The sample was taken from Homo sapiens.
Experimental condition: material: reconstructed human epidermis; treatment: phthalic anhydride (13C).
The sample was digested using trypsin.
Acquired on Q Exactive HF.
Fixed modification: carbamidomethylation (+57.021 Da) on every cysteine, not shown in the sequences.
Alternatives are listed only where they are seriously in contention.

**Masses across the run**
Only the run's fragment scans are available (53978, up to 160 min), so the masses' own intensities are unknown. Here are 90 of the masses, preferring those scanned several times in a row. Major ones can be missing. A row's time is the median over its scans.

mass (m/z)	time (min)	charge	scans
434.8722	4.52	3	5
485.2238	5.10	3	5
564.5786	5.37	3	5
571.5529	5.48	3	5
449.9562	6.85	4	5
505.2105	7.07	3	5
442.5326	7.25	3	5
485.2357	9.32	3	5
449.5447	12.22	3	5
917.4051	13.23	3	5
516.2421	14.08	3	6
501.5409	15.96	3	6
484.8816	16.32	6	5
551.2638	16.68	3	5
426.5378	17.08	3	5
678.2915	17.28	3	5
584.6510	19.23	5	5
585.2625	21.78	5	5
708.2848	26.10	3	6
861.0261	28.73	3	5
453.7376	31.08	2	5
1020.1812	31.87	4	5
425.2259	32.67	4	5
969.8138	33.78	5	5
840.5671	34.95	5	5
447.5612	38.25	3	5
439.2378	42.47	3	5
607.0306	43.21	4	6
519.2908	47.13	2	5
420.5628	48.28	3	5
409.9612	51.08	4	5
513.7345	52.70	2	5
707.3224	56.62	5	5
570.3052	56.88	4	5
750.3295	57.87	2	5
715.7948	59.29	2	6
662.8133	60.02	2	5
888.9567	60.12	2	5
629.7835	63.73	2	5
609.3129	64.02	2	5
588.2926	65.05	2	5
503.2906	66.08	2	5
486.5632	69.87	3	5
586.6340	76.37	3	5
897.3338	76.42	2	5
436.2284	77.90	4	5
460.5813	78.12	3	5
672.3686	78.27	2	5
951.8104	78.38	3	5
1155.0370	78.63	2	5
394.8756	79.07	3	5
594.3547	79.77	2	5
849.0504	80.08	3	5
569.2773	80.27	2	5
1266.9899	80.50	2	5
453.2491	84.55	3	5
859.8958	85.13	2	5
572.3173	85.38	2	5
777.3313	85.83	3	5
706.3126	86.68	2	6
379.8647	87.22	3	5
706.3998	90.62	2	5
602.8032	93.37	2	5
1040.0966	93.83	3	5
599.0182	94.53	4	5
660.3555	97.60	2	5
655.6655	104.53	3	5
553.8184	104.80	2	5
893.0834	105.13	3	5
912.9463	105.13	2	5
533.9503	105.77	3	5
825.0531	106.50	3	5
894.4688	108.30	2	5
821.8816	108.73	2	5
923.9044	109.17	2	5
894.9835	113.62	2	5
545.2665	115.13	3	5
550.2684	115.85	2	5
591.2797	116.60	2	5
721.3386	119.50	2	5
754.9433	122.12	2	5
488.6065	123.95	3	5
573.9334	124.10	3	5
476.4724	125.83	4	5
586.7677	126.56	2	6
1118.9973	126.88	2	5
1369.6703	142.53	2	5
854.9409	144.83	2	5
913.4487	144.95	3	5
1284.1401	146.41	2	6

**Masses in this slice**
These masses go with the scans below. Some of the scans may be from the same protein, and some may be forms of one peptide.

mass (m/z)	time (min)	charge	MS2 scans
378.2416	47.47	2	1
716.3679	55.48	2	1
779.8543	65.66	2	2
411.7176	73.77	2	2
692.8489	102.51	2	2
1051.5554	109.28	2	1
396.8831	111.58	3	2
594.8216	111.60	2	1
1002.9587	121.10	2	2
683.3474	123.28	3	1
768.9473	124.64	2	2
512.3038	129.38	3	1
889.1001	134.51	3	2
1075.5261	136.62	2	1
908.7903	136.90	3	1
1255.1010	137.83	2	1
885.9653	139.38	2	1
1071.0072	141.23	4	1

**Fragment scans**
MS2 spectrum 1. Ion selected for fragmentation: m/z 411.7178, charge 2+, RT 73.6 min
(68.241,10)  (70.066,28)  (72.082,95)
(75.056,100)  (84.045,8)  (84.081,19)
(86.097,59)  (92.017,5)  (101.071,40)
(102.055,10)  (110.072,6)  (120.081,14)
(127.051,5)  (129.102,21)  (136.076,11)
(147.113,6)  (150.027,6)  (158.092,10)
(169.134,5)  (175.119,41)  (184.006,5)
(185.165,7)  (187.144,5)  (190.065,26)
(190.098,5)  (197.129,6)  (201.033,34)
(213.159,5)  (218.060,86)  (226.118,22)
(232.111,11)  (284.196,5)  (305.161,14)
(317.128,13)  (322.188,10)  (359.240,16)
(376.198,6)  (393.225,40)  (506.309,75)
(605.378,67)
Top candidate: GCVLAFR [99%]
Protein: Gasdermin-A (GSDMA, Q96QA5)
Interpreted peaks:
immonium V	72.08
b(2)	218.06
y(4)	506.31
y(5)	605.38
immonium L/I	86.10
y(1)	175.12
y(3)	393.23
a(2)	190.07
immonium F	120.08
y(2)-NH3	305.16
b(3)	317.13
y(2)	322.19
y(1)-NH3	158.09
internal VL-CO	185.17
y(3)-NH3	376.20
internal VLA	284.20
internal VL	213.16

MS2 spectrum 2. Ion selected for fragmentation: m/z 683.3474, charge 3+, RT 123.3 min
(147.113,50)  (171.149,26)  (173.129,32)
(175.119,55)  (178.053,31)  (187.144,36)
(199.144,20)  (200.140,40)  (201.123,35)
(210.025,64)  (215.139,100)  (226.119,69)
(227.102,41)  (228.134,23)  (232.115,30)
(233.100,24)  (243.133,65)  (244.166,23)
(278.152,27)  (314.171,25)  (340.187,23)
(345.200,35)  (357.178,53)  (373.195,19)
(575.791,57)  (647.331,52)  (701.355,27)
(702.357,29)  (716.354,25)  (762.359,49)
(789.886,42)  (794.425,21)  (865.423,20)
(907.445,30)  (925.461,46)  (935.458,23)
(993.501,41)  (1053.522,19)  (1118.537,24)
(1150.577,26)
Top candidate: LENLFEALNNKN[Deamidated]CQALR [95%]
Protein: Caspase-14 (CASP14, P31944)
Interpreted peaks:
a(2)	215.14
b(2)	243.13
y(1)	175.12
b(3)	357.18
y(5)	647.33
y(6)	762.36
y(13)^2	789.89
b(12)^2	701.36
y(12)^2	716.35
internal EAL	314.17
y(9)	1118.54

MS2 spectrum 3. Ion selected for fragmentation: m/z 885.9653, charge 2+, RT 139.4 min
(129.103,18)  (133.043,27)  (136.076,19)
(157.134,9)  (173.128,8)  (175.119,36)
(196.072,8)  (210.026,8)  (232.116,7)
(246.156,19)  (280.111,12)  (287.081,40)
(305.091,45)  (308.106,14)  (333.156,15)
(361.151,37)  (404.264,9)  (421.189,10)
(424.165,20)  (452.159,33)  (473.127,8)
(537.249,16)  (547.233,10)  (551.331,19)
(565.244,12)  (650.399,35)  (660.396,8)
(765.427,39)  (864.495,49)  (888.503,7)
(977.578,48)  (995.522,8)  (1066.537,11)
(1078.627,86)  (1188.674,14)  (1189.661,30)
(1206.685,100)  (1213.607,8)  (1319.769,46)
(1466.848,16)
Top candidate: GSCFIQTLVDVFTKR [99%]
Protein: Caspase-14 (CASP14, P31944)
Interpreted peaks:
y(10)	1206.69
y(9)	1078.63
y(7)	864.50
y(8)	977.58
y(11)	1319.77
b(3)	305.09
b(3)-H2O	287.08
y(6)	765.43
y(1)	175.12
y(5)	650.40
b(4)	452.16
y(10)-NH3	1189.66
immonium C(cam)	133.04
a(4)	424.17
y(4)	551.33
a(5)	537.25
y(12)	1466.85
internal CF	308.11
y(10)-H2O	1188.67
b(5)	565.24
internal CF-CO	280.11
internal CFI	421.19
b(5)-H2O	547.23
y(3)	404.26

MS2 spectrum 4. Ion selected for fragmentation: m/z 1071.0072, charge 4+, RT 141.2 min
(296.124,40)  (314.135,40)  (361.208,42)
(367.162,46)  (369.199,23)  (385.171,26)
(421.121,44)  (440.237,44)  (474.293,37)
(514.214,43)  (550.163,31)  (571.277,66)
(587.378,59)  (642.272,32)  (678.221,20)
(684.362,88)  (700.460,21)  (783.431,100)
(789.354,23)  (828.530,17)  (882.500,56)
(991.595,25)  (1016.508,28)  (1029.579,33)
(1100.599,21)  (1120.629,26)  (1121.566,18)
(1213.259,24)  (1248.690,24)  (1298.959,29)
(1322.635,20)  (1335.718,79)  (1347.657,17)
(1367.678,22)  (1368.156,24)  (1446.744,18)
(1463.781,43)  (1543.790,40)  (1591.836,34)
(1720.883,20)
Top candidate: DPTAEQFQEELEKFQQ[Deamidated]AIDSREDPVSCAFVVLMAHGR via the M+2 peak [30%]; DPTAEQFQEELEKFQ[Deamidated]QAIDSREDPVSCAFVVLMAHGR via the M+2 peak [30%]; DPTAEQFQEELEKFQQAIDSREDPVSCAFVVLMAHGR via the M+3 peak [15%]; DPTAEQFQ[Deamidated]EELEKFQQAIDSREDPVSCAFVVLMAHGR via the M+2 peak [10%]
The 1 Da shift has two readings: isotope or deamidation.
Protein: Caspase-14 (CASP14, P31944)
Interpreted peaks, taking the likeliest candidate:
y(7)	783.43
y(6)	684.36
y(5)	571.28
y(8)	882.50
b(4)-H2O	367.16
y(4)	440.24
b(5)	514.21
b(3)-H2O	296.12
b(3)	314.14
y(14)	1543.79
y(9)	1029.58
b(6)	642.27
y(33)^3	1298.96
b(4)	385.17
y(31)^3	1213.26
y(3)	369.20
b(7)	789.35
y(24)^2	1367.68
y(10)	1100.60
y(34)^3	1322.64
y(13)	1446.74
y(12)	1347.66

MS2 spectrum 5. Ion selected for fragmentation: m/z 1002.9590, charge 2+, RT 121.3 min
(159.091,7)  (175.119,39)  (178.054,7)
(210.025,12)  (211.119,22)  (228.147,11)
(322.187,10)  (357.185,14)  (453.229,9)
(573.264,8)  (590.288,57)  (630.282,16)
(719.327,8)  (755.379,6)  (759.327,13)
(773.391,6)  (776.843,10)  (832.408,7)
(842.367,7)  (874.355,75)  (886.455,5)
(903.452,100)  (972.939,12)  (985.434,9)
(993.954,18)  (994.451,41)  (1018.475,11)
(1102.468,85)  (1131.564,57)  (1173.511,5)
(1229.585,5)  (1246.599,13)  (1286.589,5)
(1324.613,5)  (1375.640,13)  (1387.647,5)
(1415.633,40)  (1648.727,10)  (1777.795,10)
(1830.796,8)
Top candidate: AREGSEEDLDALEHMFR [99%]
Protein: Caspase-14 (CASP14, P31944)
Interpreted peaks:
y(7)	903.45
b(10)	1102.47
b(8)	874.36
y(4)	590.29
y(9)	1131.56
precursor-NH3^2	994.45
b(13)	1415.63
y(1)	175.12
b(2)-NH3	211.12
precursor-H2O^2	993.95
b(6)	630.28
b(3)	357.19
b(7)	759.33
y(10)	1246.60
y(11)	1375.64
b(2)	228.15
y(8)	1018.48
y(15)	1777.80
b(14)^2	776.84
y(2)	322.19
y(14)	1648.73
y(3)	453.23
b(16)	1830.80
y(4)-NH3	573.26
y(5)	719.33
b(15)^2	842.37
y(6)	832.41
b(12)	1286.59
b(11)	1173.51

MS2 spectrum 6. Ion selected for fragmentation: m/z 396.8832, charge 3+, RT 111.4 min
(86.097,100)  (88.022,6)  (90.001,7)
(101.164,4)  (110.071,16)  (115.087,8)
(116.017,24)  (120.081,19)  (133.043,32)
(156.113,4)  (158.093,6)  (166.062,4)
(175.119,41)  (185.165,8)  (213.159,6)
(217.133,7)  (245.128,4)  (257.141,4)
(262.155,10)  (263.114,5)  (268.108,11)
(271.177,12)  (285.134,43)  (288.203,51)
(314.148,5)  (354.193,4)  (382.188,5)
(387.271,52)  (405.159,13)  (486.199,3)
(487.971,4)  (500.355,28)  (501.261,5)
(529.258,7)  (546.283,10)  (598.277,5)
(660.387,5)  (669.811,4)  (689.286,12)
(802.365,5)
Top candidate: FHPFCLVLR [99%]
Protein: Gasdermin-A (GSDMA, Q96QA5)
Interpreted peaks:
immonium L/I	86.10
y(3)	387.27
y(2)	288.20
b(2)	285.13
y(1)	175.12
immonium C(cam)	133.04
y(4)	500.36
immonium F	120.08
immonium H	110.07
internal PFC	405.16
y(2)-NH3	271.18
b(5)	689.29
internal LV-CO	185.17
internal PF-CO	217.13
b(4)	529.26
internal LV	213.16
y(1)-NH3	158.09
b(3)	382.19
y(5)	660.39
a(4)	501.26
b(6)	802.37
internal PF	245.13
a(2)	257.14
a(3)	354.19

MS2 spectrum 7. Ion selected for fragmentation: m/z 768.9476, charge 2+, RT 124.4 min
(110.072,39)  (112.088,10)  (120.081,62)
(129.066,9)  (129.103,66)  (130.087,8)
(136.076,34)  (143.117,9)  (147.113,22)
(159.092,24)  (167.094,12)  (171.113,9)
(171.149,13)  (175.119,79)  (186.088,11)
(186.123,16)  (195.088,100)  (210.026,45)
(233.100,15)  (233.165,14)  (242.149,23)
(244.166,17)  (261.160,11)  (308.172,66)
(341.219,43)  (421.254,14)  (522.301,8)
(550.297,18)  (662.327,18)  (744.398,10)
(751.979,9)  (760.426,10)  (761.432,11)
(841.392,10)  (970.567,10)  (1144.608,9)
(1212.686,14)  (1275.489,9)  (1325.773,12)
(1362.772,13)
Top candidate: GHILELLTEVTRR [99%]
Protein: Caspase-14 (CASP14, P31944)
Interpreted peaks:
b(2)	195.09
y(1)	175.12
b(3)	308.17
immonium H	110.07
b(5)	550.30
b(4)	421.25
y(10)-NH3	1212.69
b(12)	1362.77
y(11)-NH3	1325.77
a(2)	167.09
y(6)	761.43
immonium R-NH3	112.09
precursor-NH3^2	760.43
y(6)-NH3	744.40
y(8)-NH3	970.57
a(5)	522.30

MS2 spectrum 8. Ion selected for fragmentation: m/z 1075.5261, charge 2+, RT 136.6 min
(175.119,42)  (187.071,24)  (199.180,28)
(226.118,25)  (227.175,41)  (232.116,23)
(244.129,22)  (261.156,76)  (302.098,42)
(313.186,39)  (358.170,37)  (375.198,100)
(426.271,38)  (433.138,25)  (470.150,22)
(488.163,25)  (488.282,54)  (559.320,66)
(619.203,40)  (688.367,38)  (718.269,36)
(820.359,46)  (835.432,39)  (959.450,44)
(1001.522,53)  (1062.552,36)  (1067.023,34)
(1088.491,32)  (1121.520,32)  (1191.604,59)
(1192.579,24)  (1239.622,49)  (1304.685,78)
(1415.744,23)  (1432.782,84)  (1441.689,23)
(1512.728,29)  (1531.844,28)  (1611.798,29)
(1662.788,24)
Top candidate: GEDGEMVKLENLFEALNNK [99%]
Protein: Caspase-14 (CASP14, P31944)
Interpreted peaks:
y(3)	375.20
y(12)	1432.78
y(11)	1304.69
y(2)	261.16
y(5)	559.32
y(10)	1191.60
y(4)	488.28
b(9)	959.45
b(3)	302.10
b(6)	619.20
y(7)	835.43
y(6)	688.37
y(3)-NH3	358.17
b(7)	718.27
y(9)	1062.55
precursor-NH3^2	1067.02
b(10)	1088.49
y(13)	1531.84
b(5)	488.16
internal DGEM	433.14
b(2)	187.07
y(12)-NH3	1415.74
y(2)-NH3	244.13
b(5)-H2O	470.15

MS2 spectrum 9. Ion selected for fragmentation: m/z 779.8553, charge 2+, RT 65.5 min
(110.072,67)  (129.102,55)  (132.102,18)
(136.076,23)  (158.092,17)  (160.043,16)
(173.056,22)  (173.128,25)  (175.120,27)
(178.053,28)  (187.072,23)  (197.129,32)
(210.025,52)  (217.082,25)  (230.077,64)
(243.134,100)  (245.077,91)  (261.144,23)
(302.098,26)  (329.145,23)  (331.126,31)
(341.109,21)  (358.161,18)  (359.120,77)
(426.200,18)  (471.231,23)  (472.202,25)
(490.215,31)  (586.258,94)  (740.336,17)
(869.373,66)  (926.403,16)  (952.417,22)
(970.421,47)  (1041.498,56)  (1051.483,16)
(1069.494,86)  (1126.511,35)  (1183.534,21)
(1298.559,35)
Top candidate: GEQRDPGETVGGDEI [99%]
Protein: Caspase-14 (CASP14, P31944)
Interpreted peaks:
y(2)-H2O	243.13
b(5)	586.26
internal DE	245.08
b(10)	1069.49
internal GGDE	359.12
b(8)	869.37
internal GGD	230.08
a(10)	1041.50
b(9)	970.42
b(11)	1126.51
b(13)	1298.56
y(5)	490.22
internal GDE	302.10
y(5)-H2O	472.20
internal DE-CO	217.08
internal VGGD	329.15
b(4)	471.23
b(2)	187.07
y(2)	261.14
internal GD	173.06
b(9)-H2O	952.42
b(12)	1183.53
y(1)	132.10
y(3)-H2O	358.16
b(7)	740.34
b(10)-H2O	1051.48

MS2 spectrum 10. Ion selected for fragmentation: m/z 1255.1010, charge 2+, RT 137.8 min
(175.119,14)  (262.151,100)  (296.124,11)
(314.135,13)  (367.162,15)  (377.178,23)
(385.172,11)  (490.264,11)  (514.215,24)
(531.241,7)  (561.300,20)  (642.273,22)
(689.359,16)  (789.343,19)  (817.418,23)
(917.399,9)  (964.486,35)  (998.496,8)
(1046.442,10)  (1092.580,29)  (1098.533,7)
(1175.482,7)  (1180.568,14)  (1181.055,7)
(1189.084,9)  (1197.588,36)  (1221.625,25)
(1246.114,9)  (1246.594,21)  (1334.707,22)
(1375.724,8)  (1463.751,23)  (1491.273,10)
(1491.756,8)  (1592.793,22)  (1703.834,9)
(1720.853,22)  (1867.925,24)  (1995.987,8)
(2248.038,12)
Top candidate: DPTAEQFQEELEKFQQAIDSR [99%]
Protein: Caspase-14 (CASP14, P31944)
Interpreted peaks:
y(2)	262.15
y(20)^2	1197.59
y(8)	964.49
y(9)	1092.58
y(10)	1221.63
b(5)	514.22
y(15)	1867.93
y(12)	1463.75
y(7)	817.42
y(3)	377.18
y(14)	1720.85
y(13)	1592.79
y(11)	1334.71
b(6)	642.27
precursor-NH3^2	1246.59
y(5)	561.30
b(7)	789.34
y(6)	689.36
b(4)-H2O	367.16
y(1)	175.12
b(3)	314.14
b(19)	2248.04
b(3)-H2O	296.12
b(4)	385.17
y(4)	490.26
b(9)	1046.44
b(8)	917.40
y(14)-NH3	1703.83
y(16)	1995.99
y(16)^2	998.50
b(10)	1175.48
y(18)^2	1098.53

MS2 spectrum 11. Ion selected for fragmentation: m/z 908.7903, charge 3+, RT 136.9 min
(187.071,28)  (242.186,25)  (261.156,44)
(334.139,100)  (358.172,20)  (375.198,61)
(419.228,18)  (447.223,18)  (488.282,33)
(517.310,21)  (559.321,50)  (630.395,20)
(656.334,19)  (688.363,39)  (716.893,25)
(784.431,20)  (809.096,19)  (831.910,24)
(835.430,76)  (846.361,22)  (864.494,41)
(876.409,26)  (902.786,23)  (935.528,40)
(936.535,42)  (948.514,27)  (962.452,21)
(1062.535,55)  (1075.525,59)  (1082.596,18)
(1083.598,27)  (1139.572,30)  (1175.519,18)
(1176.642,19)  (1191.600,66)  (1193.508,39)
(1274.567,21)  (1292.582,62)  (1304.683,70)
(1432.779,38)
Compared with scan 8, this peptide measures about 574.31 Da heavier. Shared peaks include that scan's y(3), y(4), y(5), y(6), y(7), y(10), y(11) and y(12). Shifted by that mass: that scan's b(3) to 876.41 (b(8) here), b(6) to 1193.51 (b(11) here), b(7) to 1292.58 (b(12) here).
Top candidate: EGFLKGEDGEMVKLENLFEALNNK [99%]
Protein: Caspase-14 (CASP14, P31944)
Interpreted peaks:
b(3)	334.14
y(7)	835.43
y(11)	1304.68
y(10)	1191.60
b(12)	1292.58
y(3)	375.20
y(19)^2	1075.53
y(5)	559.32
y(2)	261.16
y(6)	688.36
b(11)	1193.51
y(12)	1432.78
y(4)	488.28
y(20)^2	1139.57
b(2)	187.07
y(8)	948.51
b(8)	876.41
y(12)^2	716.89
internal LK	242.19
b(15)^2	831.91
precursor-H2O^3	902.79
b(12)-H2O	1274.57
y(3)-NH3	358.17
b(4)	447.22
a(4)	419.23

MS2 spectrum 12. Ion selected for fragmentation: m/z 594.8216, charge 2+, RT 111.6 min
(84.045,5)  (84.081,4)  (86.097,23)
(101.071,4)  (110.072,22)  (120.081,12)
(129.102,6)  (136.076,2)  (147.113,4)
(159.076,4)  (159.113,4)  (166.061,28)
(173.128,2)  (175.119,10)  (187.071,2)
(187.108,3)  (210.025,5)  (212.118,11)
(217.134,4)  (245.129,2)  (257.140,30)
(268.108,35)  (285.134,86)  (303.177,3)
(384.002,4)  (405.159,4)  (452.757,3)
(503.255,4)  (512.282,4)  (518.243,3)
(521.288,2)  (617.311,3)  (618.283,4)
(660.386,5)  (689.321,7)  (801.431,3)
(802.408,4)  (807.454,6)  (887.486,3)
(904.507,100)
The same neutral mass as scan 6, in a different charge state and at about the same time. Recurring here: that scan's b(2), y(1) and y(5).
Top candidate: FHPFCLVLR [99%]
Protein: Gasdermin-A (GSDMA, Q96QA5)
Interpreted peaks:
y(7)	904.51
b(2)	285.13
a(2)	257.14
immonium L/I	86.10
immonium H	110.07
immonium F	120.08
y(1)	175.12
y(6)	807.45
y(5)	660.39
internal PFC	405.16
internal PF-CO	217.13
y(7)^2	452.76
internal PFCL	518.24
internal PFCLV	617.31
y(7)-NH3	887.49
y(8)^2	521.29
internal PF	245.13

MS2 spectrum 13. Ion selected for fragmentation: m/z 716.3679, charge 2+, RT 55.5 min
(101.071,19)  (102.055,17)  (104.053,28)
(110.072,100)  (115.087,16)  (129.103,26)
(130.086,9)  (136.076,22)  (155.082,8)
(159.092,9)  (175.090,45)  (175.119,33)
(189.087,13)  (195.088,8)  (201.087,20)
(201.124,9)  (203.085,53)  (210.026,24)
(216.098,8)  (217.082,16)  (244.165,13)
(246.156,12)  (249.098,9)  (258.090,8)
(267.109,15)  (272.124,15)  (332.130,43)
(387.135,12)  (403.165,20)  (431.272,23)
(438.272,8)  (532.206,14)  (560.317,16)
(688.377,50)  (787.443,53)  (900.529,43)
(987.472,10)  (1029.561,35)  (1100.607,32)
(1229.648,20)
Top candidate: MAEAELVQEGKAR [99%]
Protein: Caspase-14 (CASP14, P31944)
Interpreted peaks:
y(7)	787.44
b(2)	203.09
y(6)	688.38
a(2)	175.09
b(3)	332.13
y(8)	900.53
y(9)	1029.56
y(1)	175.12
y(10)	1100.61
immonium M	104.05
y(4)	431.27
b(4)	403.17
internal AE	201.09
y(11)	1229.65
immonium Q	101.07
immonium E	102.06
y(5)	560.32
internal AEA	272.12
b(5)	532.21
y(2)	246.16

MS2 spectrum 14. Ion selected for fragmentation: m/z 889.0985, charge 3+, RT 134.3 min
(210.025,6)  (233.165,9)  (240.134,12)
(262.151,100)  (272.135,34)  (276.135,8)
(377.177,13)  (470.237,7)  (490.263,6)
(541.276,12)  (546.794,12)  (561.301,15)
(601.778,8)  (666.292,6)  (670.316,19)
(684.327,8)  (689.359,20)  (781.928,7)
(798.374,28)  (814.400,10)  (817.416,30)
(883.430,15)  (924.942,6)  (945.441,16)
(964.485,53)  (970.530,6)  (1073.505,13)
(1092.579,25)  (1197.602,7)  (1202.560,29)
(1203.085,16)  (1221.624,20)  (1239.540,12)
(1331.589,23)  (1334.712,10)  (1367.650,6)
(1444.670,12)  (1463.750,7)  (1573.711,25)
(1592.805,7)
Compared with scan 10, this peptide measures about 156.09 Da heavier. The peaks in common include that scan's y(6), y(7), y(8), y(9), y(10), y(11), y(12) and y(13). Shifted by that mass: scan 10's b(5) to 670.32 (b(6) here), b(6) to 798.37 (b(7) here), b(7) to 945.44 (b(8) here), b(8) to 1073.51 (b(9) here), b(10) to 1331.59 (b(11) here).
Top candidate: RDPTAEQFQEELEKFQQAIDSR [99%]
Protein: Caspase-14 (CASP14, P31944)
Interpreted peaks:
y(2)	262.15
y(8)	964.49
b(2)	272.14
y(7)	817.42
b(7)	798.37
b(13)	1573.71
y(9)	1092.58
b(11)	1331.59
y(6)	689.36
y(10)	1221.62
b(6)	670.32
b(8)	945.44
y(5)	561.30
precursor-NH3^3	883.43
b(9)	1073.51
y(3)	377.18
b(12)	1444.67
y(9)^2	546.79
b(5)	541.28
y(11)	1334.71
internal QF	276.14
b(10)^2	601.78
y(12)	1463.75
y(13)	1592.81
b(4)	470.24
b(11)^2	666.29
y(4)	490.26
b(15)^2	924.94

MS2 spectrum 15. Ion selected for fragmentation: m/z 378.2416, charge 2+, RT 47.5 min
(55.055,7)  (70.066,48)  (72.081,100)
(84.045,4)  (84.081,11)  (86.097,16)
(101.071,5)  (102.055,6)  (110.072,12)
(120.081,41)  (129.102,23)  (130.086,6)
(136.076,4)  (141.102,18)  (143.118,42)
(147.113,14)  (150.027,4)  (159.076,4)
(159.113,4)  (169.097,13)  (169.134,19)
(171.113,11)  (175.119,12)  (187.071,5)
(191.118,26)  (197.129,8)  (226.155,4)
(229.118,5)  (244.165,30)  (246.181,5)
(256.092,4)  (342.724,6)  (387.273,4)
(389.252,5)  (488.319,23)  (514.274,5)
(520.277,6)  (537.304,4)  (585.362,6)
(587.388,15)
Top candidate: APVTLVR [99%]
Protein: Ly6/PLAUR domain-containing protein 5 (LYPD5, Q6UWN5)
Interpreted peaks:
immonium V	72.08
immonium P	70.07
y(4)	488.32
internal PV-CO	169.13
a(2)	141.10
immonium L/I	86.10
y(5)	587.39
b(2)	169.10
y(1)	175.12
internal PV	197.13
y(6)^2	342.72
y(3)	387.27

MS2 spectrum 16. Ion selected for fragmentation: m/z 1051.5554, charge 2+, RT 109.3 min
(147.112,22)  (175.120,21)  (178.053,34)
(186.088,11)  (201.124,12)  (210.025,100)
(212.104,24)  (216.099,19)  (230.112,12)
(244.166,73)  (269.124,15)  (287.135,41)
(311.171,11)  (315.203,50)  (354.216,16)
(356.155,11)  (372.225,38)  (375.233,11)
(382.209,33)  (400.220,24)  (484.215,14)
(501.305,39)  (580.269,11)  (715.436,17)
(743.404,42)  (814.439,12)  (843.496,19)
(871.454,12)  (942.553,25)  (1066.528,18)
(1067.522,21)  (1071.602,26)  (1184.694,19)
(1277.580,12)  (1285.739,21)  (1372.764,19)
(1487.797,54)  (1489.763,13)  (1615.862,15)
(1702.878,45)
Top candidate: GTAGLSQN[Deamidated]STLEVQTLSVAPK [98%]
Protein: Gasdermin-A (GSDMA, Q96QA5)
Interpreted peaks:
y(2)	244.17
y(14)	1487.80
y(3)	315.20
y(16)	1702.88
b(4)	287.14
y(5)	501.31
a(5)	372.23
b(5)-H2O	382.21
y(10)	1071.60
y(9)	942.55
b(5)	400.22
b(3)-H2O	212.10
y(1)	147.11
y(12)	1285.74
internal SQ	216.10
y(13)	1372.76
y(8)	843.50
y(11)	1184.69
y(7)	715.44
b(4)-H2O	269.12
y(15)	1615.86
internal LS	201.12
b(3)	230.11

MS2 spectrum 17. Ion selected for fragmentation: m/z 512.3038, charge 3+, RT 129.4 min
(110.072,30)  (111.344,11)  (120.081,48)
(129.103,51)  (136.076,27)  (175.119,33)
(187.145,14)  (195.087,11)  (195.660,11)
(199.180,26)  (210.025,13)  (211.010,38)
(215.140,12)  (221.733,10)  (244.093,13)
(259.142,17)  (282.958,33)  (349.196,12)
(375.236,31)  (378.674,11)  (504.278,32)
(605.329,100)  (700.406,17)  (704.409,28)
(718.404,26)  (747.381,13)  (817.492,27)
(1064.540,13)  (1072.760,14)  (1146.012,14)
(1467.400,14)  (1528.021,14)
Top candidate: none found

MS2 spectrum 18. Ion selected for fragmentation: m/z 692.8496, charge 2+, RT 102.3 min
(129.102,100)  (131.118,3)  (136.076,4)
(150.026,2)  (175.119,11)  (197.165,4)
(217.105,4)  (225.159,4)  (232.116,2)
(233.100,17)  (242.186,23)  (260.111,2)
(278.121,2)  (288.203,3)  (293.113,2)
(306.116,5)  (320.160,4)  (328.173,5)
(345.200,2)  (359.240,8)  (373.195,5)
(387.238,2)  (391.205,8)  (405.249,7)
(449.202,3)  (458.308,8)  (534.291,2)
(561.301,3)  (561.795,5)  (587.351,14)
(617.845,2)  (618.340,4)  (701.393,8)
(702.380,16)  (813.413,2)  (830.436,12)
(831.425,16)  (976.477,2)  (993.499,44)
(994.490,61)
Top candidate: no peptide assigned

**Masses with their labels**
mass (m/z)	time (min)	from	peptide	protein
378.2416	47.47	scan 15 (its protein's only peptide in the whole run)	APVTLVR	LYPD5 (rests on one peptide)
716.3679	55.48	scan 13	MAEAELVQEGKAR	CASP14
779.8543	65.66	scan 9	GEQRDPGETVGGDEI	CASP14
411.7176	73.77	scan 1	GCVLAFR	GSDMA
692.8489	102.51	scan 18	no label	-
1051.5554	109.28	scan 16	GTAGLSQN[Deamidated]STLEVQTLSVAPK	GSDMA
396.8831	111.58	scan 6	FHPFCLVLR	GSDMA
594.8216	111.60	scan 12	FHPFCLVLR	GSDMA
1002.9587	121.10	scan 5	AREGSEEDLDALEHMFR	CASP14
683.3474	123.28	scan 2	LENLFEALNNKN[Deamidated]CQALR	CASP14
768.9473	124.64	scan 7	GHILELLTEVTRR	CASP14
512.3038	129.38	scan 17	no label	-
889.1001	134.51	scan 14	RDPTAEQFQEELEKFQQAIDSR	CASP14
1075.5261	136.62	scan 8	GEDGEMVKLENLFEALNNK	CASP14
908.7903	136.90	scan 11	EGFLKGEDGEMVKLENLFEALNNK	CASP14
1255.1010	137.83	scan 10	DPTAEQFQEELEKFQQAIDSR	CASP14
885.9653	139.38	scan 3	GSCFIQTLVDVFTKR	CASP14
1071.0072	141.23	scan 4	DPTAEQFQEELEKFQQ[Deamidated]AIDSREDPVSCAFVVLMAHGR via the M+2 peak (uncertain)	CASP14

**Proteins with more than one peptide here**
- Scans 1, 6, 12 and 16: 3 peptides of Gasdermin-A (GSDMA, Q96QA5). These scans cover residues 33-41, 103-123 and 200-206 of its 445 residues.
- Scans 2, 3, 4, 5, 7, 8, 9, 10, 11, 13 and 14: 11 peptides of Caspase-14 (CASP14, P31944). These scans cover residues 28-44, 54-121, 134-148, 184-198 and 200-225 of its 242 residues.